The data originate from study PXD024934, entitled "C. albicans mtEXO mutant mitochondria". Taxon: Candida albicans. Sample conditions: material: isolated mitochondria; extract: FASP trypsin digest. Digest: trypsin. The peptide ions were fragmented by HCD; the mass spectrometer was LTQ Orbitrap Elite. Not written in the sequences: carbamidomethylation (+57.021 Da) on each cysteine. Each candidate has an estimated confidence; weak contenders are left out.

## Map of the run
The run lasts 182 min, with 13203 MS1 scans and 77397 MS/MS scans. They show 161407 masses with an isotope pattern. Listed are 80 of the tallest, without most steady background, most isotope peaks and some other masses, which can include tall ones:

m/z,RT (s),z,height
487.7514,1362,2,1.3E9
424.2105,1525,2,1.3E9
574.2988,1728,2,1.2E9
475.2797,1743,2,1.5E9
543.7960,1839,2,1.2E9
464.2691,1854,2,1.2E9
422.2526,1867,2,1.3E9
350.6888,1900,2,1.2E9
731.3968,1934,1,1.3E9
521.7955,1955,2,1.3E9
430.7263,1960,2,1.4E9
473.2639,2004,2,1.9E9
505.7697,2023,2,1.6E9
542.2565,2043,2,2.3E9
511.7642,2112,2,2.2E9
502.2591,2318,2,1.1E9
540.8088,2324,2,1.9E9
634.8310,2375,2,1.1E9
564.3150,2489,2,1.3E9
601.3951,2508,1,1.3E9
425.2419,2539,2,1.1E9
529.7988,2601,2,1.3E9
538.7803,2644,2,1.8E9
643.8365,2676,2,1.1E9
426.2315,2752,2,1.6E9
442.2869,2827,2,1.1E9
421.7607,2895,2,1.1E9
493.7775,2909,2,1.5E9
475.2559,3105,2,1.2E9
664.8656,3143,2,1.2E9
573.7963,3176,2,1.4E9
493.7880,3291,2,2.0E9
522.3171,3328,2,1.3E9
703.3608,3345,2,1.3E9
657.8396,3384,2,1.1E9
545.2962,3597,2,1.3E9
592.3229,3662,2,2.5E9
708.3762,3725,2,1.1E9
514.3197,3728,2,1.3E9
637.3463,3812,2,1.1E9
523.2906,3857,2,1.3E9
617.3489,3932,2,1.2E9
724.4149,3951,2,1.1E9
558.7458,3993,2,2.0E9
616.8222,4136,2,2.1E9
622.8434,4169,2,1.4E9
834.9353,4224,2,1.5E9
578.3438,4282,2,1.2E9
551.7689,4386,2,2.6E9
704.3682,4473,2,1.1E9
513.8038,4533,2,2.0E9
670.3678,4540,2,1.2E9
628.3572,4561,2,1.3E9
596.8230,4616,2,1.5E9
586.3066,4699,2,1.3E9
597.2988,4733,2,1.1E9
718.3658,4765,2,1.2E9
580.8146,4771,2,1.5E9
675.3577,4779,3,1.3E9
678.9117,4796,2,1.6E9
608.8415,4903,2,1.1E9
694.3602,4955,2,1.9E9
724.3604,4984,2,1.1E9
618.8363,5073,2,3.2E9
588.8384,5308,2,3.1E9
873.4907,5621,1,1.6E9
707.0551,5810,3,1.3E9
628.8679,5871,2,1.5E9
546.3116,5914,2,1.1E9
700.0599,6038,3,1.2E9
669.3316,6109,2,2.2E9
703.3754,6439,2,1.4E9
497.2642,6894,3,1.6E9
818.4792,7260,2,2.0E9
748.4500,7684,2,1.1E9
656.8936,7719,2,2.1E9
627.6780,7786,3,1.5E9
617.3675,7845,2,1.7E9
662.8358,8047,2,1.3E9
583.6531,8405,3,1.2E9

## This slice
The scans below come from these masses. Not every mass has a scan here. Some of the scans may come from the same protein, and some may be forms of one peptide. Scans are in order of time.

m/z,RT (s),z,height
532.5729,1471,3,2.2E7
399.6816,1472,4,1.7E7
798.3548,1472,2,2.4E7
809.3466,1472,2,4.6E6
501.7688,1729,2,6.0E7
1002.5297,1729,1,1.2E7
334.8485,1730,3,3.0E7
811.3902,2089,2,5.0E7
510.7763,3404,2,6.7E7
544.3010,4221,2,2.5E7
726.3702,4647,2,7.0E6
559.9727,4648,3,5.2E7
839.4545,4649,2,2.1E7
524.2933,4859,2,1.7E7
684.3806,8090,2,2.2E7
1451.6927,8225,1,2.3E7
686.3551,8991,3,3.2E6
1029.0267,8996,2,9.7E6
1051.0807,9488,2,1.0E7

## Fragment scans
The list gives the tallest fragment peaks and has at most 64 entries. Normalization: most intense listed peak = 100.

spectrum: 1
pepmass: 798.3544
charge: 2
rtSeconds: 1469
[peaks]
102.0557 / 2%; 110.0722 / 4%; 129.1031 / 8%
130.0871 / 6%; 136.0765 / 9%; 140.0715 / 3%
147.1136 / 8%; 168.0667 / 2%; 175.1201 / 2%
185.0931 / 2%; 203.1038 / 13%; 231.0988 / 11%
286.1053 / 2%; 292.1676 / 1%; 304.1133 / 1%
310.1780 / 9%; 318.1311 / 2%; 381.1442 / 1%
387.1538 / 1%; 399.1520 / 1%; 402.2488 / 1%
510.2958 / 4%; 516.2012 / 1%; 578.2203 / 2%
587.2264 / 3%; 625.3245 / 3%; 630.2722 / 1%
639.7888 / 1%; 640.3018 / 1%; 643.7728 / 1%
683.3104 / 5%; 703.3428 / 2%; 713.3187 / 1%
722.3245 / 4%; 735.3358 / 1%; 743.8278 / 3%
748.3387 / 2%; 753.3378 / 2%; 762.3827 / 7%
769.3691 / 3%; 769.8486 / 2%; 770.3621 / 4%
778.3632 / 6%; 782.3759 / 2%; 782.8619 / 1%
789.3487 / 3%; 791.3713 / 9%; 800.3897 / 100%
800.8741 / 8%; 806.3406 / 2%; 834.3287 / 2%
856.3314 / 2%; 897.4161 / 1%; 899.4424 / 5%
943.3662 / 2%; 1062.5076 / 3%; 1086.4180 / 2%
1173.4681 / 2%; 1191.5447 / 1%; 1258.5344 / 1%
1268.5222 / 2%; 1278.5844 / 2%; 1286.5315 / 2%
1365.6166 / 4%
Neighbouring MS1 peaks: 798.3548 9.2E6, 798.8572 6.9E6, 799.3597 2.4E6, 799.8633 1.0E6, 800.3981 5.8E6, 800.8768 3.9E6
Peptide: TESSEYHHDSLYK, 99%
Protein: Phospholipid/glycerol acyltransferase domain-containing protein (CAALFM_C209070CA, A0A1D8PIC6)
Matched peaks:
| m/z | ion |
|---|---|
| 203.1038 | a2 |
| 231.0988 | b2 |
| 310.1780 | y2 |
| 136.0765 | imm. Y |
| 147.1136 | y1 |
| 129.1031 | y1-H2O |
| 762.3827 | y6 |
| 130.0871 | y1-NH3 |
| 683.3104 | y11 2+ |
| 899.4424 | y7 |
| 510.2958 | y4 |
| 1365.6166 | y11 |
| 110.0722 | imm. H |
| 1062.5076 | y8 |
| 789.3487 | precursor-H2O 2+ |
| 625.3245 | y5 |
| 587.2264 | b10 2+ |
| 834.3287 | b7 |
| 318.1311 | b3 |
| 1086.4180 | b9 |
| 578.2203 | b10-H2O 2+ |
| 1278.5844 | y10 |
| 286.1053 | int(ESS-H2O) |
| 1268.5222 | b11-H2O |
| 102.0557 | imm. E |
| 806.3406 | a7 |
| 1286.5315 | b11 |
| 1191.5447 | y9 |
| 387.1538 | b4-H2O |
| 304.1133 | int(ESS) |
| 639.7888 | y10 2+ |
| 292.1676 | y2-H2O |
| 516.2012 | b5-H2O |
| 643.7728 | b11 2+ |
| 1258.5344 | a11 |

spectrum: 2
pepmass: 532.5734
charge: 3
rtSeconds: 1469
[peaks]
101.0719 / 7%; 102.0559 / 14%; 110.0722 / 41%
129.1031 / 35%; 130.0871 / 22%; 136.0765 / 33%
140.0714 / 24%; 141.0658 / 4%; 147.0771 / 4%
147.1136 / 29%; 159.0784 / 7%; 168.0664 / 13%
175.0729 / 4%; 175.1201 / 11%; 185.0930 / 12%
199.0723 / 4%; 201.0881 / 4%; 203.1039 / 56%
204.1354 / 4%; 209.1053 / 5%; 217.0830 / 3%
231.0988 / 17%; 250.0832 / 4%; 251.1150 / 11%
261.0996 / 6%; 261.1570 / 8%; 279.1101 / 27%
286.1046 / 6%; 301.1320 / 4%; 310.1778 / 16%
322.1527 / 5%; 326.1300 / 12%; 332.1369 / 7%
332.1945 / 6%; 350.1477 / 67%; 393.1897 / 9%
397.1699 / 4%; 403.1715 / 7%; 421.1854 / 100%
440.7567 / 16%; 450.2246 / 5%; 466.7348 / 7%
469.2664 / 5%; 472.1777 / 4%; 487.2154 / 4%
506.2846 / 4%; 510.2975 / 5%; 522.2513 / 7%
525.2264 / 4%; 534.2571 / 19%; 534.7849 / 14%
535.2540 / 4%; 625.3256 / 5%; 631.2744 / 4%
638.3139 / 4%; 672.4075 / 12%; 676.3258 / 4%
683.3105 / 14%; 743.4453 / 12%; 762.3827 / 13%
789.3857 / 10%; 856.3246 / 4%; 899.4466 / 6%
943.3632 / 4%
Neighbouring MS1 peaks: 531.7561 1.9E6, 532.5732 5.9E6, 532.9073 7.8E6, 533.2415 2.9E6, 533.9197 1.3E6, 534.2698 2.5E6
The same neutral mass as scan 1, at another charge and at about the same time. Shared peaks include that scan's b2, y1, y2, y4, y5, y6, y7 and y11 2+.
Peptide: TESSEYHHDSLYK, 99%
Protein: Phospholipid/glycerol acyltransferase domain-containing protein (CAALFM_C209070CA, A0A1D8PIC6)
Matched peaks:
| m/z | ion |
|---|---|
| 203.1039 | a2 |
| 110.0722 | imm. H |
| 129.1031 | y1-H2O |
| 136.0765 | imm. Y |
| 147.1136 | y1 |
| 130.0871 | y1-NH3 |
| 231.0988 | b2 |
| 310.1778 | y2 |
| 102.0559 | imm. E |
| 683.3105 | y11 2+ |
| 762.3827 | y6 |
| 899.4466 | y7 |
| 450.2246 | y7 2+ |
| 625.3256 | y5 |
| 510.2975 | y4 |
| 147.0771 | y2-NH3 2+ |

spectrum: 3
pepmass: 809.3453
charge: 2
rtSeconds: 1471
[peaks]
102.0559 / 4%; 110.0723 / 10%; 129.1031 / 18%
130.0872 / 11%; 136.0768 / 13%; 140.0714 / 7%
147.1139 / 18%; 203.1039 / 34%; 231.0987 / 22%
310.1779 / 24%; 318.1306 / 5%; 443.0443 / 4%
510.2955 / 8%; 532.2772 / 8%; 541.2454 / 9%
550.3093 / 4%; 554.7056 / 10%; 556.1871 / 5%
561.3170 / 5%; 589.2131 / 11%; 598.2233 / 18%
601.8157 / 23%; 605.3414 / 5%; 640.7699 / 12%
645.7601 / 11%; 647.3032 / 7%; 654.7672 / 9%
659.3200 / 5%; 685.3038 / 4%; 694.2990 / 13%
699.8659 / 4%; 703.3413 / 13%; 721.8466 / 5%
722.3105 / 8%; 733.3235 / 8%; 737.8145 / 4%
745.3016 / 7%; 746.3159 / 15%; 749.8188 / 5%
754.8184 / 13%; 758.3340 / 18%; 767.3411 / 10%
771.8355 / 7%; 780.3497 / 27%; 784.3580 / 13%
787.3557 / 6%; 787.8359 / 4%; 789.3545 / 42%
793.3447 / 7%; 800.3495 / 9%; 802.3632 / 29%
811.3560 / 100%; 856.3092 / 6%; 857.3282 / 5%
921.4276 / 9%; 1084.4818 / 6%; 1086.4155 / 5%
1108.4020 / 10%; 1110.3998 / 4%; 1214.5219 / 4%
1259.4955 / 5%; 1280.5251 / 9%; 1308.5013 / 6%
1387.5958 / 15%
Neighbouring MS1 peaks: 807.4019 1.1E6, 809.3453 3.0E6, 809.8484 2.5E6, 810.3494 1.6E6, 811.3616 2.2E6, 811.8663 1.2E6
Compared with scan 2, this peptide measures about 21.98 Da heavier. The peaks in common include scan 2's b2, y1, y2 and y4. Shifted by that mass, divided by the ion's charge: scan 2's y5 to 647.3032, y6 to 784.3580, y7 to 921.4276, y11 2+ to 694.2990.
Peptide: TESSEYHHDSLYK plus a sodium ion in place of a proton (+21.982 Da), site not determined, 90%
Protein: Phospholipid/glycerol acyltransferase domain-containing protein (CAALFM_C209070CA, A0A1D8PIC6)
Matched peaks:
| m/z | ion |
|---|---|
| 203.1039 | a2 |
| 310.1779 | y2 |
| 231.0987 | b2 |
| 147.1139 | y1 |
| 598.2233 | b10 2+ |
| 129.1031 | y1-H2O |
| 1387.5958 | y11 |
| 784.3580 | y6 |
| 694.2990 | y11 2+ |
| 136.0768 | imm. Y |
| 645.7601 | b11-H2O 2+ |
| 130.0872 | y1-NH3 |
| 589.2131 | b10-H2O 2+ |
| 767.3411 | y6-NH3 |
| 110.0723 | imm. H |
| 554.7056 | b9 2+ |
| 1108.4020 | b9 |
| 921.4276 | y7 |
| 1280.5251 | a11 |
| 654.7672 | b11 2+ |
| 800.3495 | precursor-H2O 2+ |
| 510.2955 | y4 |
| 647.3032 | y5 |
| 1308.5013 | b11 |
| 1084.4818 | y8 |
| 749.8188 | y12-H2O 2+ |
| 318.1306 | b3 |
| 102.0559 | imm. E |
| 685.3038 | y11-H2O 2+ |

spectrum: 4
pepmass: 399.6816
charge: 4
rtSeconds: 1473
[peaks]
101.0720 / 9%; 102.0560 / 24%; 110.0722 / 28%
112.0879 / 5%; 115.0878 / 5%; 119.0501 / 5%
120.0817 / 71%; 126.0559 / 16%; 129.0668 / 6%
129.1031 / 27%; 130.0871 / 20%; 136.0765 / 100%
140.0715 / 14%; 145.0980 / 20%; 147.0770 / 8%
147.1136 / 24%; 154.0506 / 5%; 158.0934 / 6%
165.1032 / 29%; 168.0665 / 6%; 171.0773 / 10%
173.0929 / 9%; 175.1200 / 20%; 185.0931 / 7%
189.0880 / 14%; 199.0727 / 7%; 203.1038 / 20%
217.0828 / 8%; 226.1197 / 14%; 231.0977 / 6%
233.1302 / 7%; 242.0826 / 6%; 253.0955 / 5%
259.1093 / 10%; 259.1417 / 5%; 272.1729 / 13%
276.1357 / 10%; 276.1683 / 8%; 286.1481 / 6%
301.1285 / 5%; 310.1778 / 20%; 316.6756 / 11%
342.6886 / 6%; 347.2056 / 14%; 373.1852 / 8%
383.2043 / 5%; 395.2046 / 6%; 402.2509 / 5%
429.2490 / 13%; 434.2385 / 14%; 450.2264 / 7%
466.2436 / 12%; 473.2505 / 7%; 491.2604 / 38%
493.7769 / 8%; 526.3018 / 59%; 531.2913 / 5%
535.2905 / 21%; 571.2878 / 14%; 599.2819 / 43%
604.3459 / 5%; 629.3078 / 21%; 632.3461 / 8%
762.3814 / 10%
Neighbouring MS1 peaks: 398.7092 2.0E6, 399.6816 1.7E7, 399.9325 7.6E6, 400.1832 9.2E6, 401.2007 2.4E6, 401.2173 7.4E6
Same neutral mass as scan 2, at another charge and at about the same time. The peaks in common include that scan's b2, y1, y2, y6 and y7 2+.
Peptide: TESSEYHHDSLYK, 90%
Protein: Phospholipid/glycerol acyltransferase domain-containing protein (CAALFM_C209070CA, A0A1D8PIC6)
Matched peaks:
| m/z | ion |
|---|---|
| 136.0765 | imm. Y |
| 110.0722 | imm. H |
| 129.1031 | y1-H2O |
| 147.1136 | y1 |
| 102.0560 | imm. E |
| 203.1038 | a2 |
| 130.0871 | y1-NH3 |
| 310.1778 | y2 |
| 762.3814 | y6 |
| 373.1852 | y6-NH3 2+ |
| 147.0770 | y2-NH3 2+ |
| 450.2264 | y7 2+ |
| 231.0977 | b2 |

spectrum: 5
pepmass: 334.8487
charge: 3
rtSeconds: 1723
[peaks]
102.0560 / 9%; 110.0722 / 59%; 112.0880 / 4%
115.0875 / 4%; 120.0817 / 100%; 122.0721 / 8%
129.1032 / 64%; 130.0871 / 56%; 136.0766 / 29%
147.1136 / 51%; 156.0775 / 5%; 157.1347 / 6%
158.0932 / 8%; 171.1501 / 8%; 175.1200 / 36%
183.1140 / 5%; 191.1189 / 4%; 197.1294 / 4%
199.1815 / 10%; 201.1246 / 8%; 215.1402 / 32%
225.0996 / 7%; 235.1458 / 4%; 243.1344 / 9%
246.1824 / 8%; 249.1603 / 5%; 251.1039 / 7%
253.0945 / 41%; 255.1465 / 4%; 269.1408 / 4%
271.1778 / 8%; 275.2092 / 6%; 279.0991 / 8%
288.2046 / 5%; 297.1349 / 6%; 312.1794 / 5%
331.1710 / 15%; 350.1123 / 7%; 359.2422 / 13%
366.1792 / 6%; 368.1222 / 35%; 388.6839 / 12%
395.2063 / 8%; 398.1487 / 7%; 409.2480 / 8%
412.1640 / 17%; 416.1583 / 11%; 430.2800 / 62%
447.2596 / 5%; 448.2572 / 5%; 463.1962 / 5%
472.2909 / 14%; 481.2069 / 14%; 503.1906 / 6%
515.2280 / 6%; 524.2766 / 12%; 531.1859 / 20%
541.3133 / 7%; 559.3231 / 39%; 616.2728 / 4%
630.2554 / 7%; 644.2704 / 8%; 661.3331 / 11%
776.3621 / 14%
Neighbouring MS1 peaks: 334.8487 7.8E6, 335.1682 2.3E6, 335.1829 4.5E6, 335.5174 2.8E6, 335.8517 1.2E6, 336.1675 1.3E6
Peptide: IIDHDYVK, 99%
Protein: Phospholipid/glycerol acyltransferase domain-containing protein (CAALFM_C209070CA, A0A1D8PIC6)
Matched peaks:
| m/z | ion |
|---|---|
| 129.1032 | y1-H2O |
| 110.0722 | imm. H |
| 130.0871 | y1-NH3 |
| 147.1136 | y1 |
| 368.1222 | int(DHD) |
| 136.0766 | imm. Y |
| 531.1859 | int(DHDY) |
| 331.1710 | y5 2+ |
| 481.2069 | int(IDHD) |
| 776.3621 | y6 |
| 524.2766 | y4 |
| 388.6839 | y6 2+ |
| 416.1583 | int(HDY) |
| 661.3331 | y5 |
| 199.1815 | a2 |
| 409.2480 | y3 |
| 246.1824 | y2 |
| 515.2280 | int(HDYV) |
| 366.1792 | int(IDH) |

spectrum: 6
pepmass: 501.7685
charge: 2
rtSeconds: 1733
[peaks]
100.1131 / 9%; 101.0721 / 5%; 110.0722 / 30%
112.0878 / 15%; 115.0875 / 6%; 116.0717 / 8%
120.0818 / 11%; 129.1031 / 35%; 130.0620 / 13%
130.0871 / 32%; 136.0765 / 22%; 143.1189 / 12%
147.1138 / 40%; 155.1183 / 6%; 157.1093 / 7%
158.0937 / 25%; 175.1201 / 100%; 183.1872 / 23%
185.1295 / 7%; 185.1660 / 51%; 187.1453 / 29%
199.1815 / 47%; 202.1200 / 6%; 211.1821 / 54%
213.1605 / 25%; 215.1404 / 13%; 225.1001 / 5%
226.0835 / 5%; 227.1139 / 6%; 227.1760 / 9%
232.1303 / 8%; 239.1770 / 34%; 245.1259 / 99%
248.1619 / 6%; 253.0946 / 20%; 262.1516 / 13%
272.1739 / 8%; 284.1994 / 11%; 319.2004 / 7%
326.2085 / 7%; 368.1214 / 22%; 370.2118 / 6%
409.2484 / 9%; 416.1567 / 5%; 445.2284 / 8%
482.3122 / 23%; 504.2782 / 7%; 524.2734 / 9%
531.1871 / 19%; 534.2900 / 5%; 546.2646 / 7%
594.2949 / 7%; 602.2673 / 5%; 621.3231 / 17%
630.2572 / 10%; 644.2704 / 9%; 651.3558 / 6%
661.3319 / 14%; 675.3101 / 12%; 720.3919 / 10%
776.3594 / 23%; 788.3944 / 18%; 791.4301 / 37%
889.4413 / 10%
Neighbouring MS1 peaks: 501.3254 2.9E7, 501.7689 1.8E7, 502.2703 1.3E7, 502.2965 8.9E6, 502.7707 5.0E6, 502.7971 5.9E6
The same neutral mass as scan 5, at another charge and at about the same time. Recurring here: scan 5's y1, y3, y4, y5 and y6.
Peptide: IIDHDYVK, 99%
Protein: Phospholipid/glycerol acyltransferase domain-containing protein (CAALFM_C209070CA, A0A1D8PIC6)
Matched peaks:
| m/z | ion |
|---|---|
| 199.1815 | a2 |
| 147.1138 | y1 |
| 129.1031 | y1-H2O |
| 130.0871 | y1-NH3 |
| 110.0722 | imm. H |
| 776.3594 | y6 |
| 368.1214 | int(DHD) |
| 136.0765 | imm. Y |
| 531.1871 | int(DHDY) |
| 661.3319 | y5 |
| 889.4413 | y7 |
| 409.2484 | y3 |
| 524.2734 | y4 |
| 227.1760 | b2 |
| 445.2284 | y7 2+ |
| 594.2949 | b5 |
| 416.1567 | int(HDY) |

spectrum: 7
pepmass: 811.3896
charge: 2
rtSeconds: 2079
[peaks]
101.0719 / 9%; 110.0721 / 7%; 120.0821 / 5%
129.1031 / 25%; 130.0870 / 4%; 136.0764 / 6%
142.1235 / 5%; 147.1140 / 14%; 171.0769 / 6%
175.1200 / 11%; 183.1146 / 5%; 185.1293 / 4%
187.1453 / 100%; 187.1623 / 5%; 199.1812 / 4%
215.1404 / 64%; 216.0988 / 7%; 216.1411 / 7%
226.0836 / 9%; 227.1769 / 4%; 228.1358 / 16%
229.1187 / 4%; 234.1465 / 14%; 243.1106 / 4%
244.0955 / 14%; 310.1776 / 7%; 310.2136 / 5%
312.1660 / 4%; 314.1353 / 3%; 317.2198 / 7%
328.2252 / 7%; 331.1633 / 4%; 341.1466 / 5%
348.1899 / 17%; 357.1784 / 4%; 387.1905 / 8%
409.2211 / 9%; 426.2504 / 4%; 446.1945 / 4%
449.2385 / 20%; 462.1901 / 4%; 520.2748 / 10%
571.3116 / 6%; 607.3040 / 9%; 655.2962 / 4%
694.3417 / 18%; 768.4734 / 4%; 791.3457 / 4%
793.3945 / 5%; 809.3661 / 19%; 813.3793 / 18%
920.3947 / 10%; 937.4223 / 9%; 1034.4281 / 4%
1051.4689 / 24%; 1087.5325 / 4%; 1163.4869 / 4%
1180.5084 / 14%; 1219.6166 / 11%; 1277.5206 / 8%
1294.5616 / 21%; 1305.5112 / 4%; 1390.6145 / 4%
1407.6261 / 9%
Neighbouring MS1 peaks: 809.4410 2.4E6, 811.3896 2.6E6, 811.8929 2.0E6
Peptide: TLLNENQDSSATNSK, 99%
Protein: Phospholipid/glycerol acyltransferase domain-containing protein (CAALFM_C209070CA, A0A1D8PIC6)
Matched peaks:
| m/z | ion |
|---|---|
| 187.1453 | a2 |
| 215.1404 | b2 |
| 129.1031 | y1-H2O |
| 1051.4689 | y10 |
| 1294.5616 | y12 |
| 449.2385 | y4 |
| 809.3661 | y8 |
| 694.3417 | y7 |
| 348.1899 | y3 |
| 228.1358 | int(LN) |
| 147.1140 | y1 |
| 234.1465 | y2 |
| 244.0955 | int(NE) |
| 1180.5084 | y11 |
| 920.3947 | y9-NH3 |
| 520.2748 | y5 |
| 937.4223 | y9 |
| 1407.6261 | y13 |
| 607.3040 | y6 |
| 226.0836 | int(NE-H2O) |
| 101.0719 | imm. Q |
| 1277.5206 | y12-NH3 |
| 216.0988 | int(TN) |
| 328.2252 | b3 |
| 216.1411 | b2 isotope |
| 571.3116 | b5 |
| 310.2136 | b3-H2O |
| 1163.4869 | y11-NH3 |
| 130.0870 | y1-NH3 |
| 243.1106 | int(NQ) |
| 357.1784 | int(LNE) |
| 227.1769 | int(LL) |
| 331.1633 | y3-NH3 |
| 199.1812 | int(LL-CO) |
| 1390.6145 | y13-NH3 |

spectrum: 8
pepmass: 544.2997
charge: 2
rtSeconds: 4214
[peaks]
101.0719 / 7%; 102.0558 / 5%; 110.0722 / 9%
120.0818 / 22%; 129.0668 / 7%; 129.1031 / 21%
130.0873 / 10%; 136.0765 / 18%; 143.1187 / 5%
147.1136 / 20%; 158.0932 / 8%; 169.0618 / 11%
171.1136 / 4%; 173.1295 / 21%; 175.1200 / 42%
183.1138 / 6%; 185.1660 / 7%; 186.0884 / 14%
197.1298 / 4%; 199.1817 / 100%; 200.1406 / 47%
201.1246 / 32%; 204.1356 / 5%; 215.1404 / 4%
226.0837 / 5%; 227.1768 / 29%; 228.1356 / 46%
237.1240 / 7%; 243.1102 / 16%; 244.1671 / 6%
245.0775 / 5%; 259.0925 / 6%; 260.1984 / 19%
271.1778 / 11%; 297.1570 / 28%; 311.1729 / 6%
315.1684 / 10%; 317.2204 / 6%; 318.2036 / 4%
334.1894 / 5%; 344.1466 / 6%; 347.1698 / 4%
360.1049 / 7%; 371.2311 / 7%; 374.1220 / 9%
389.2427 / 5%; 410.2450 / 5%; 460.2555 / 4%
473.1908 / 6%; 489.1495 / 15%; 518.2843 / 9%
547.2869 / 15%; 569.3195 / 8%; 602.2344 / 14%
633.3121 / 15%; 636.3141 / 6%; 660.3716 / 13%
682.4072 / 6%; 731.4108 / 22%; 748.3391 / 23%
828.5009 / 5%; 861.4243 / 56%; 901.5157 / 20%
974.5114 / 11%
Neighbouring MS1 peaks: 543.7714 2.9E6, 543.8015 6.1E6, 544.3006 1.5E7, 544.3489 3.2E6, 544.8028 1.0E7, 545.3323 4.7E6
Peptide: IIIDDEELK, 99%
Protein: Phospholipid/glycerol acyltransferase domain-containing protein (CAALFM_C209070CA, A0A1D8PIC6)
Matched peaks:
| m/z | ion |
|---|---|
| 199.1817 | a2 |
| 861.4243 | y7 |
| 227.1768 | b2 |
| 748.3391 | y6 |
| 129.1031 | y1-H2O |
| 147.1136 | y1 |
| 260.1984 | y2 |
| 489.1495 | int(DDEE) |
| 633.3121 | y5 |
| 974.5114 | y8 |
| 130.0873 | y1-NH3 |
| 374.1220 | int(DEE) |
| 518.2843 | y4 |
| 360.1049 | int(DDE) |
| 371.2311 | y3-H2O |
| 344.1466 | int(IDD) |
| 473.1908 | int(IDDE) |
| 102.0558 | imm. E |
| 389.2427 | y3 |

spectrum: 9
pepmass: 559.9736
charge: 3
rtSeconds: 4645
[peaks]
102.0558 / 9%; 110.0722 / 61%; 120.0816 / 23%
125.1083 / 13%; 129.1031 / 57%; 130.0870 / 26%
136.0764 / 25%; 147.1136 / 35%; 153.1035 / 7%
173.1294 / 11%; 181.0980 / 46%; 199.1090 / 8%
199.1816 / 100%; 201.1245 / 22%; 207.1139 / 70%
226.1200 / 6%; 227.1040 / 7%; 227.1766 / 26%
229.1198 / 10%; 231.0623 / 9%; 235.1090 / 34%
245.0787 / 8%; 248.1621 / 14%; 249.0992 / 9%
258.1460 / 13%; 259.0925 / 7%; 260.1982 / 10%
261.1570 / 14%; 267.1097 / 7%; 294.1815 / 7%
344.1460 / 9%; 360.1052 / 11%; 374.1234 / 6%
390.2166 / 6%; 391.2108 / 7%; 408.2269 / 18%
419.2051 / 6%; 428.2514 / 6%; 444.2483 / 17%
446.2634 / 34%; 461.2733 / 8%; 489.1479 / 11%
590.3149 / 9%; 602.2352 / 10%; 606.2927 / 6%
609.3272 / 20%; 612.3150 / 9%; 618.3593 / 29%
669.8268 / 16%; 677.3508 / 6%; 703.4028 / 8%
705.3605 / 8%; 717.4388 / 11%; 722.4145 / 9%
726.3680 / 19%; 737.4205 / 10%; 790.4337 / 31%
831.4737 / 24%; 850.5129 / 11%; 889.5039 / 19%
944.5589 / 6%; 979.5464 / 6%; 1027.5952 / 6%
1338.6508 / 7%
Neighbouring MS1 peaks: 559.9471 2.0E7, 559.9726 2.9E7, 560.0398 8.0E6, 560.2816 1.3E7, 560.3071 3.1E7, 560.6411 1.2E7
Against scan 8, this peptide measures about 590.31 Da heavier. The peaks in common include scan 8's b2 and y1. Moved by the same mass: scan 8's y2 to 850.5129 (y7 here), y3 to 979.5464 (y8 here), y6 to 1338.6508 (y11 here).
Peptide: IIIDDEELKYPTTK, 99%
Protein: Phospholipid/glycerol acyltransferase domain-containing protein (CAALFM_C209070CA, A0A1D8PIC6)
Matched peaks:
| m/z | ion |
|---|---|
| 199.1816 | a2 |
| 129.1031 | y1-H2O |
| 147.1136 | y1 |
| 446.2634 | y4 |
| 227.1766 | b2 |
| 130.0870 | y1-NH3 |
| 136.0764 | imm. Y |
| 609.3272 | y5 |
| 726.3680 | y12 2+ |
| 669.8268 | y11 2+ |
| 248.1621 | y2 |
| 489.1479 | int(DDEE) |
| 850.5129 | y7 |
| 360.1052 | int(DDE) |
| 737.4205 | y6 |
| 344.1460 | int(IDD) |
| 102.0558 | imm. E |
| 612.3150 | y10 2+ |
| 1338.6508 | y11 |
| 428.2514 | y4-H2O |
| 979.5464 | y8 |
| 374.1234 | int(DEE) |

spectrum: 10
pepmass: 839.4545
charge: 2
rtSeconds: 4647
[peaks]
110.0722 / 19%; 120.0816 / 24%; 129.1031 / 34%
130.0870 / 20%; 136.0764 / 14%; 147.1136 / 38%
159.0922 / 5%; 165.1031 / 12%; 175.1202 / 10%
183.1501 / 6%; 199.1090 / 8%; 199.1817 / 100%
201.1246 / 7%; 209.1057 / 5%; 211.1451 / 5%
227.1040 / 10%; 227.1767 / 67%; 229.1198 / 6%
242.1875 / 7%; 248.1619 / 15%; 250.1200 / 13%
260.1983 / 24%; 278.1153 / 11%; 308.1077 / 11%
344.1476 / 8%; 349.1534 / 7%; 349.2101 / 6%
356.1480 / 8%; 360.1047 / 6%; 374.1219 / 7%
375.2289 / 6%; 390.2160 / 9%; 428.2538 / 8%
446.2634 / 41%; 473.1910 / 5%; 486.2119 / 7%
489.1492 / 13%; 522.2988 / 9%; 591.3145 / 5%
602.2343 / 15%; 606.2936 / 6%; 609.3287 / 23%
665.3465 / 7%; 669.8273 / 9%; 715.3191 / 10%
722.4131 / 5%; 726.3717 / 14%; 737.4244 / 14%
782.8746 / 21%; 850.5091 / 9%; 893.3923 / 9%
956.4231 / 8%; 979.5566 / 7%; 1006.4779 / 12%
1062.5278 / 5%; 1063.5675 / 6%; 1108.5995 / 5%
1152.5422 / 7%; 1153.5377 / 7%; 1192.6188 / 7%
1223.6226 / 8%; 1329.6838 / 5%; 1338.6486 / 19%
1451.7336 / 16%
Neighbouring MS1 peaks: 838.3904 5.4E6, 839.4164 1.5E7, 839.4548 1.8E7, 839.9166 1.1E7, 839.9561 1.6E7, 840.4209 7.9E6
Same neutral mass as scan 9, at another charge and at about the same time. Shared peaks include that scan's y4, y5, y6, y7, y8, y11, y11 2+ and y12 2+.
Peptide: IIIDDEELKYPTTK, 99%
Protein: Phospholipid/glycerol acyltransferase domain-containing protein (CAALFM_C209070CA, A0A1D8PIC6)
Matched peaks:
| m/z | ion |
|---|---|
| 199.1817 | a2 |
| 227.1767 | b2 |
| 446.2634 | y4 |
| 147.1136 | y1 |
| 129.1031 | y1-H2O |
| 609.3287 | y5 |
| 130.0870 | y1-NH3 |
| 1338.6486 | y11 |
| 1451.7336 | y12 |
| 248.1619 | y2 |
| 726.3717 | y12 2+ |
| 737.4244 | y6 |
| 136.0764 | imm. Y |
| 489.1492 | int(DDEE) |
| 850.5091 | y7 |
| 669.8273 | y11 2+ |
| 344.1476 | int(IDD) |
| 428.2538 | y4-H2O |
| 1223.6226 | y10 |
| 199.1090 | int(PT) |
| 242.1875 | int(LK) |
| 201.1246 | int(ID-CO) |
| 374.1219 | int(DEE) |
| 979.5566 | y8 |
| 360.1047 | int(DDE) |
| 229.1198 | int(ID) |
| 349.2101 | y3 |
| 1108.5995 | y9 |
| 473.1910 | int(IDDE) |
| 591.3145 | y5-H2O |
Another precursor seems to contribute: NYAHENNITVFDIK, charge 2, m/z 839.42; its peaks: y2 260.1983, b2 278.1153, b3 349.1534, y3 375.2289, b4 486.2119, y4 522.2988, y6 722.4131, b8 956.4231, y11 1329.6838

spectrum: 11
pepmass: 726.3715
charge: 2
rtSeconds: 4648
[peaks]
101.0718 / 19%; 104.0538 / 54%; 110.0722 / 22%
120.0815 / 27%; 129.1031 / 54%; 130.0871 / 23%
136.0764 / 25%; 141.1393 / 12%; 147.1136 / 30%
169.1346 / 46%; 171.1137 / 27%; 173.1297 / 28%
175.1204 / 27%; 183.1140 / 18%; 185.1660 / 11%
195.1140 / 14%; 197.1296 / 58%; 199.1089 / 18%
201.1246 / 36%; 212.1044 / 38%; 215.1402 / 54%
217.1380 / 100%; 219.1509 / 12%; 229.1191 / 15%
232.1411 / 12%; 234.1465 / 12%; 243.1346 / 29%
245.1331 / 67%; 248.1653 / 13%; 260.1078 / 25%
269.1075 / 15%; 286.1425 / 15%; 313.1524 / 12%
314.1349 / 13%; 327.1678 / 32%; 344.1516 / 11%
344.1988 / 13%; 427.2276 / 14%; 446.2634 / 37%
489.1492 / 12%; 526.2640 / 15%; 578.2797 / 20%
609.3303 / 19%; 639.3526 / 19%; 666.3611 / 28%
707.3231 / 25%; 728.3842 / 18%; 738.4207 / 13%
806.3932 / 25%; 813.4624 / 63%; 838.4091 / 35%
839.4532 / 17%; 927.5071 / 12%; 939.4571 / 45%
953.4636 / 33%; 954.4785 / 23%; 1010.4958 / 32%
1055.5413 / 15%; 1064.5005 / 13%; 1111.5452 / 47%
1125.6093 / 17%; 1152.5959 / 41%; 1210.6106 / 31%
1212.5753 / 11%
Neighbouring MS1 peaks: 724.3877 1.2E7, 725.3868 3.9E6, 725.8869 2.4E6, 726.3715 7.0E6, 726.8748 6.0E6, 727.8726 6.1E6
Against scan 10, this peptide measures about 226.17 Da lighter. The peaks in common include scan 10's y1, y2, y4 and y5.
Peptide: IDDEELKYPTTK, 75%; another sequence or form, 25%
Protein: Phospholipid/glycerol acyltransferase domain-containing protein (CAALFM_C209070CA, A0A1D8PIC6), if the peptide is right
Matched peaks:
| m/z | ion |
|---|---|
| 129.1031 | y1-H2O |
| 446.2634 | y4 |
| 201.1246 | a2 |
| 147.1136 | y1 |
| 136.0764 | imm. Y |
| 130.0871 | y1-NH3 |
| 609.3303 | y5 |
| 229.1191 | b2 |
| 248.1653 | y2 |
| 344.1516 | b3 |

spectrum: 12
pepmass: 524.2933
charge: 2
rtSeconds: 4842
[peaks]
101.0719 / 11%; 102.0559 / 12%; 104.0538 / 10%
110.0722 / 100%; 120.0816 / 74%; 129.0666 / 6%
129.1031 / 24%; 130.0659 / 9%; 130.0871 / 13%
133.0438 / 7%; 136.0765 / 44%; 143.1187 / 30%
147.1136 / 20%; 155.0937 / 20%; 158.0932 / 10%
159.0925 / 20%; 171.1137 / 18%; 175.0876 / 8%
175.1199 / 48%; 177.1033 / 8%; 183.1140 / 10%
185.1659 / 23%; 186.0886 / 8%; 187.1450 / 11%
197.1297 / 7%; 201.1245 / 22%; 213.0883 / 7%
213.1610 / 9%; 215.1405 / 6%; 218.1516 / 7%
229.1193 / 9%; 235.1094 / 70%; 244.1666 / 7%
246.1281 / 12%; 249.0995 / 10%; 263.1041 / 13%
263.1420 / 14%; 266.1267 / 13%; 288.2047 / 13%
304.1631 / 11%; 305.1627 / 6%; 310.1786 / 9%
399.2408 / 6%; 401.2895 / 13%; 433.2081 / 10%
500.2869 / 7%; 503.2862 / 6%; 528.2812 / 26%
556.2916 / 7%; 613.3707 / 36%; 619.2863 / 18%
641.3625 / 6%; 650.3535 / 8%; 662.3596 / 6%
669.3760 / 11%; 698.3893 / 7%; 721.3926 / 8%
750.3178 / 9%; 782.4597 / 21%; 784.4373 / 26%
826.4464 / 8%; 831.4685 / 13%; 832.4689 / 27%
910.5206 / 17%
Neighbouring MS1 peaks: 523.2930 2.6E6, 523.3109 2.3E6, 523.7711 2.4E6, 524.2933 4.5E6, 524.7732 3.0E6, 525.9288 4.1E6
Peptide: HQILSFFR, 99%
Protein: Phospholipid/glycerol acyltransferase domain-containing protein (CAALFM_C209070CA, A0A1D8PIC6)
Matched peaks:
| m/z | ion |
|---|---|
| 110.0722 | imm. H |
| 120.0816 | imm. F |
| 175.1199 | y1 |
| 782.4597 | y6 |
| 910.5206 | y7 |
| 266.1267 | b2 |
| 101.0719 | imm. Q |
| 669.3760 | y5 |
| 158.0932 | y1-NH3 |
| 249.0995 | b2-NH3 |
| 556.2916 | y4 |
| 305.1627 | y2-NH3 |

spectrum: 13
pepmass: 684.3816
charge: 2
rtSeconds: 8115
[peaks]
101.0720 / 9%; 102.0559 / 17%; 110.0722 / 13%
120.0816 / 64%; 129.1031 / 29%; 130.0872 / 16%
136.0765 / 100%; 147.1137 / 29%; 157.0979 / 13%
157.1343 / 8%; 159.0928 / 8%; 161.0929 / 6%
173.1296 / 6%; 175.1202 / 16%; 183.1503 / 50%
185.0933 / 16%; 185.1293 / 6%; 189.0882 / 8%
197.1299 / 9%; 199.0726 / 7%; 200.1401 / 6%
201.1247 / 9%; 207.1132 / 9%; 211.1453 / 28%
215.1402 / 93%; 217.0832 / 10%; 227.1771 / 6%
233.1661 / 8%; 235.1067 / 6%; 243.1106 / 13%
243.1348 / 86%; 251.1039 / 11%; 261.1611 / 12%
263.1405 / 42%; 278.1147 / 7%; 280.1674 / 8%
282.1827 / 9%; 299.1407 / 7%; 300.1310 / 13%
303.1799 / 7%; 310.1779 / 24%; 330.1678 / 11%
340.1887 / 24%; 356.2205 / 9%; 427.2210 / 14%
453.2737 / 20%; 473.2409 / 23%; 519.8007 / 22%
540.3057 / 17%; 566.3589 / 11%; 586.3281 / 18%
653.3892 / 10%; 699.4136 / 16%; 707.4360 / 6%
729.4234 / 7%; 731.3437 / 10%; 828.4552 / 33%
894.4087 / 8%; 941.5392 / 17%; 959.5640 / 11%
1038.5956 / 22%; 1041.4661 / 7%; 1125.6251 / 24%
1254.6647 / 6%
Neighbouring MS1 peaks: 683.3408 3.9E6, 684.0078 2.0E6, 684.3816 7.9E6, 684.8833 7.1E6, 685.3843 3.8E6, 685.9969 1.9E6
Peptide: IESPIELLYYK, 99%
Protein: Phospholipid/glycerol acyltransferase domain-containing protein (CAALFM_C209070CA, A0A1D8PIC6)
Matched peaks:
| m/z | ion |
|---|---|
| 136.0765 | imm. Y |
| 215.1402 | a2 |
| 243.1348 | b2 |
| 183.1503 | int(PI-CO) |
| 828.4552 | y6 |
| 147.1137 | y1 |
| 129.1031 | y1-H2O |
| 211.1453 | int(PI) |
| 340.1887 | int(PIE) |
| 310.1779 | y2 |
| 1125.6251 | y9 |
| 473.2409 | y3 |
| 1038.5956 | y8 |
| 519.8007 | y8 2+ |
| 453.2737 | int(PIEL) |
| 586.3281 | y4 |
| 102.0559 | imm. E |
| 540.3057 | b5 |
| 941.5392 | y7 |
| 699.4136 | y5 |
| 185.0933 | int(SP) |
| 130.0872 | y1-NH3 |
| 427.2210 | b4 |
| 157.0979 | int(SP-CO) |
| 330.1678 | b3 |
| 566.3589 | int(PIELL) |
| 217.0832 | int(ES) |
| 356.2205 | int(IEL) |
| 189.0882 | int(ES-CO) |
| 729.4234 | int(PIELLY) |
| 199.0726 | int(ES-H2O) |
| 1254.6647 | y10 |
| 227.1771 | int(LL) |

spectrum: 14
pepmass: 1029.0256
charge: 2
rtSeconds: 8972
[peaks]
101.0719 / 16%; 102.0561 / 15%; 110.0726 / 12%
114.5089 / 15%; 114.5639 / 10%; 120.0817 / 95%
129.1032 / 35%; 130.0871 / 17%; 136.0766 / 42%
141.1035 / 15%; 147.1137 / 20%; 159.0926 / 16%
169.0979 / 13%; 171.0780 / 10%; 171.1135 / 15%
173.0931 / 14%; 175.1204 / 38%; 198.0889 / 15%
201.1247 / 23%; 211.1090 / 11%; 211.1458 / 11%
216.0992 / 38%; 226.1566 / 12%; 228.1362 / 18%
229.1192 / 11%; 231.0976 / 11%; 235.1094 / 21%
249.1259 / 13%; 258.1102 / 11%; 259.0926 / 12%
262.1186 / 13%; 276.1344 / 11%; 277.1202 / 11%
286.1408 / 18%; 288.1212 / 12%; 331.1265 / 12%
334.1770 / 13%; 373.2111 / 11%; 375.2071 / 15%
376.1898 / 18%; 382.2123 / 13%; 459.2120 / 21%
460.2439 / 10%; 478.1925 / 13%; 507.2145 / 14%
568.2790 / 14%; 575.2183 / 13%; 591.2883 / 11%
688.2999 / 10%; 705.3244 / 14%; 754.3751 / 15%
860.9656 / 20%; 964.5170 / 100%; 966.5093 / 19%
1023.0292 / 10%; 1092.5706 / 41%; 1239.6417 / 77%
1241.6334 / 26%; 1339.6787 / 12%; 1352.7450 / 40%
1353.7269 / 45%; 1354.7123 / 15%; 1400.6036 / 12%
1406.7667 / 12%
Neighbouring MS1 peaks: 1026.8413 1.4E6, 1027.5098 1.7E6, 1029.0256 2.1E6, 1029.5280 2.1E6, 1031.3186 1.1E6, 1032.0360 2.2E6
Peptide: NTDFNLLFQPISVTYER, 99%
Protein: Phospholipid/glycerol acyltransferase domain-containing protein (CAALFM_C209070CA, A0A1D8PIC6)
Matched peaks:
| m/z | ion |
|---|---|
| 964.5170 | y8 |
| 120.0817 | imm. F |
| 1239.6417 | y10 |
| 136.0766 | imm. Y |
| 1092.5706 | y9 |
| 1352.7450 | y11 |
| 175.1204 | y1 |
| 216.0992 | b2 |
| 201.1247 | int(IS) |
| 228.1362 | int(NL) |
| 101.0719 | imm. Q |
| 754.3751 | y6 |
| 198.0889 | b2-H2O |
| 102.0561 | imm. E |
| 375.2071 | int(FNL) |
| 568.2790 | y4 |
| 705.3244 | b6 |
| 478.1925 | b4 |
| 262.1186 | int(FN) |
| 575.2183 | b5-NH3 |
| 331.1265 | b3 |
| 211.1458 | int(PI) |
| 276.1344 | int(FQ) |
| 688.2999 | b6-NH3 |

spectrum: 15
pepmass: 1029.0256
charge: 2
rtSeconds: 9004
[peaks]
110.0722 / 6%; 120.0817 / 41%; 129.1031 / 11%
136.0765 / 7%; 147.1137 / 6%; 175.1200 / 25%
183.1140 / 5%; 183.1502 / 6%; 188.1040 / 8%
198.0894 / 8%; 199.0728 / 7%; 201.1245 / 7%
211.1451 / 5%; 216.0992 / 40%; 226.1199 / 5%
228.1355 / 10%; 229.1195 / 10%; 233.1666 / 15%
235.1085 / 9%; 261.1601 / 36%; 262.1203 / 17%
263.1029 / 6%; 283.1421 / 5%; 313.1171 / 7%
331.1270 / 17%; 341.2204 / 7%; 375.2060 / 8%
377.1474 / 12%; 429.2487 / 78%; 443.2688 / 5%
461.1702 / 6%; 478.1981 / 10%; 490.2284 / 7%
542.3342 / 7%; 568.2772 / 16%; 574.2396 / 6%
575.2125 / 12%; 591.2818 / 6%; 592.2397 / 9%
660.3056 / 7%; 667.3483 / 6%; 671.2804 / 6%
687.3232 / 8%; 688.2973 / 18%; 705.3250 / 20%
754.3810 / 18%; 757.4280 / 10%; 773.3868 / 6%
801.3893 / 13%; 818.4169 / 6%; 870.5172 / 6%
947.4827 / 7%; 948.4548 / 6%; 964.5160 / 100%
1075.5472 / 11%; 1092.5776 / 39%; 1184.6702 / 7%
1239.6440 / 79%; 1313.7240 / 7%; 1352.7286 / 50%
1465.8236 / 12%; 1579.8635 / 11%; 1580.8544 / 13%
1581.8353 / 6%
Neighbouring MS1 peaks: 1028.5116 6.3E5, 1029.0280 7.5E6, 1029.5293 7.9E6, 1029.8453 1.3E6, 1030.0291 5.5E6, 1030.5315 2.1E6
Same precursor as scan 14. The peaks in common include scan 14's b6, y1, y4, y6, y8, y9, y10 and y11.
Peptide: NTDFNLLFQPISVTYER, 99%
Protein: Phospholipid/glycerol acyltransferase domain-containing protein (CAALFM_C209070CA, A0A1D8PIC6)
Matched peaks:
| m/z | ion |
|---|---|
| 964.5160 | y8 |
| 1239.6440 | y10 |
| 1352.7286 | y11 |
| 120.0817 | imm. F |
| 216.0992 | b2 |
| 1092.5776 | y9 |
| 261.1601 | int(LF) |
| 175.1200 | y1 |
| 705.3250 | b6 |
| 688.2973 | b6-NH3 |
| 754.3810 | y6 |
| 331.1270 | b3 |
| 262.1203 | int(FN) |
| 568.2772 | y4 |
| 233.1666 | int(LF-CO) |
| 801.3893 | b7-NH3 |
| 1580.8544 | y13 isotope |
| 1465.8236 | y12 |
| 575.2125 | b5-NH3 |
| 377.1474 | int(DFN) |
| 1579.8635 | y13 |
| 1075.5472 | y9-NH3 |
| 478.1981 | b4 |
| 228.1355 | int(NL) |
| 592.2397 | b5 |
| 235.1085 | int(DF-CO) |
| 188.1040 | a2 |
| 375.2060 | int(FNL) |
| 198.0894 | b2-H2O |
| 947.4827 | y8-NH3 |
| 341.2204 | int(NLL) |
| 199.0728 | b2-NH3 |
| 136.0765 | imm. Y |
| 313.1171 | b3-H2O |
| 201.1245 | int(IS) |
| 818.4169 | b7 |
| 667.3483 | y5 |
| 948.4548 | b8-NH3 |
| 263.1029 | int(DF) |
| 183.1502 | int(PI-CO) |
| 461.1702 | b4-NH3 |
| 211.1451 | int(PI) |
| 226.1199 | int(QP) |
| 183.1140 | int(IS-H2O) |

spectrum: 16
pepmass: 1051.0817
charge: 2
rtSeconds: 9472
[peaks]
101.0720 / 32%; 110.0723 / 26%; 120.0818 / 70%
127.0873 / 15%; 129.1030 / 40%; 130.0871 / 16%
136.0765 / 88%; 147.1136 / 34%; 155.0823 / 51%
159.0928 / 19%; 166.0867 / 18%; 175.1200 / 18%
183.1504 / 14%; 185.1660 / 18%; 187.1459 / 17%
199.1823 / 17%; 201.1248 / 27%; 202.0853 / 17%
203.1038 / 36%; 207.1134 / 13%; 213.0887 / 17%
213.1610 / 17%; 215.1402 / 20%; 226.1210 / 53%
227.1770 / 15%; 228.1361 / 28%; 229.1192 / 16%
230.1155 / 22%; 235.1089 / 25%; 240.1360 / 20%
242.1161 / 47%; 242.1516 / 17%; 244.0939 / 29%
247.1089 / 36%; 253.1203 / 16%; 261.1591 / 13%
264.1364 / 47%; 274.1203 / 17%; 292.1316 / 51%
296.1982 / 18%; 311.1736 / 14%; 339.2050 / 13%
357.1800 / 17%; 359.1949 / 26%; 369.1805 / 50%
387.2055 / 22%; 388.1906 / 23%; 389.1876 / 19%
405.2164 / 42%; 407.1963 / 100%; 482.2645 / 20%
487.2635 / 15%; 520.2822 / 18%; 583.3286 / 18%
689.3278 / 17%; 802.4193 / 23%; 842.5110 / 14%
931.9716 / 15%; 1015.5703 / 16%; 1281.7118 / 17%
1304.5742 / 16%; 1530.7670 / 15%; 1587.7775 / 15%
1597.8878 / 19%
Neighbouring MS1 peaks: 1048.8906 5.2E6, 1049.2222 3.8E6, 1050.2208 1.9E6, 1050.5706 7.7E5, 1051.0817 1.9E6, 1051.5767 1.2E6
Peptide: QYLVSDLYYLNNLQLIK selected as M+1, 70%; another sequence or form, 30%
Protein: Phospholipid/glycerol acyltransferase domain-containing protein (CAALFM_C209070CA, A0A1D8PIC6), if the peptide is right
Matched peaks:
| m/z | ion |
|---|---|
| 136.0765 | imm. Y |
| 292.1316 | b2 |
| 264.1364 | a2 |
| 405.2164 | b3 |
| 129.1030 | y1-H2O |
| 147.1136 | y1 |
| 101.0720 | a1 |
| 388.1906 | b3-NH3 |
| 387.2055 | b3-H2O |
| 689.3278 | b6-NH3 |
| 1281.7118 | y10 |
| 274.1203 | b2-H2O |
| 130.0871 | y1-NH3 |
| 487.2635 | b4-NH3 |
| 842.5110 | y7 |

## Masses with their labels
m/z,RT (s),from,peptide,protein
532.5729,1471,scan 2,TESSEYHHDSLYK,Phospholipid/glycerol acyltransferase domain-containing protein (A0A1D8PIC6)
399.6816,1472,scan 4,TESSEYHHDSLYK,Phospholipid/glycerol acyltransferase domain-containing protein (A0A1D8PIC6)
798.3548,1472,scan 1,TESSEYHHDSLYK,Phospholipid/glycerol acyltransferase domain-containing protein (A0A1D8PIC6)
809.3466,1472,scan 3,TESSEYHHDSLYK + a sodium ion in place of a proton (+21.982 Da) (site open),Phospholipid/glycerol acyltransferase domain-containing protein (A0A1D8PIC6)
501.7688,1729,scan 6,IIDHDYVK,Phospholipid/glycerol acyltransferase domain-containing protein (A0A1D8PIC6)
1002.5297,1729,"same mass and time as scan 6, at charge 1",IIDHDYVK,Phospholipid/glycerol acyltransferase domain-containing protein (A0A1D8PIC6)
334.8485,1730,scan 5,IIDHDYVK,Phospholipid/glycerol acyltransferase domain-containing protein (A0A1D8PIC6)
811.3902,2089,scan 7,TLLNENQDSSATNSK,Phospholipid/glycerol acyltransferase domain-containing protein (A0A1D8PIC6)
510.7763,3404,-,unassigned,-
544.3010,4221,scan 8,IIIDDEELK,Phospholipid/glycerol acyltransferase domain-containing protein (A0A1D8PIC6)
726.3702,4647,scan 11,IDDEELKYPTTK (uncertain),"Phospholipid/glycerol acyltransferase domain-containing protein (A0A1D8PIC6), if the peptide is right"
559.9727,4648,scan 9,IIIDDEELKYPTTK,Phospholipid/glycerol acyltransferase domain-containing protein (A0A1D8PIC6)
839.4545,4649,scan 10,IIIDDEELKYPTTK,Phospholipid/glycerol acyltransferase domain-containing protein (A0A1D8PIC6)
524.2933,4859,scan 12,HQILSFFR,Phospholipid/glycerol acyltransferase domain-containing protein (A0A1D8PIC6)
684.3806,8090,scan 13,IESPIELLYYK,Phospholipid/glycerol acyltransferase domain-containing protein (A0A1D8PIC6)
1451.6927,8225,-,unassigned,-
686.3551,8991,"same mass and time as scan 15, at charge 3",NTDFNLLFQPISVTYER,Phospholipid/glycerol acyltransferase domain-containing protein (A0A1D8PIC6)
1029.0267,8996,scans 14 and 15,NTDFNLLFQPISVTYER,Phospholipid/glycerol acyltransferase domain-containing protein (A0A1D8PIC6)
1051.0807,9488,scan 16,QYLVSDLYYLNNLQLIK selected as M+1 (uncertain),"Phospholipid/glycerol acyltransferase domain-containing protein (A0A1D8PIC6), if the peptide is right"

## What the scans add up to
- Scans 1, 2, 3, 4, 5, 6, 7, 8, 9, 10, 12, 13, 14 and 15: 8 peptides of Phospholipid/glycerol acyltransferase domain-containing protein (CAALFM_C209070CA, A0A1D8PIC6). These scans cover residues 319-335, 478-492, 511-518, 531-541, 615-635 and 678-691 of its 803 residues. Scans 11 and 16 may belong here too.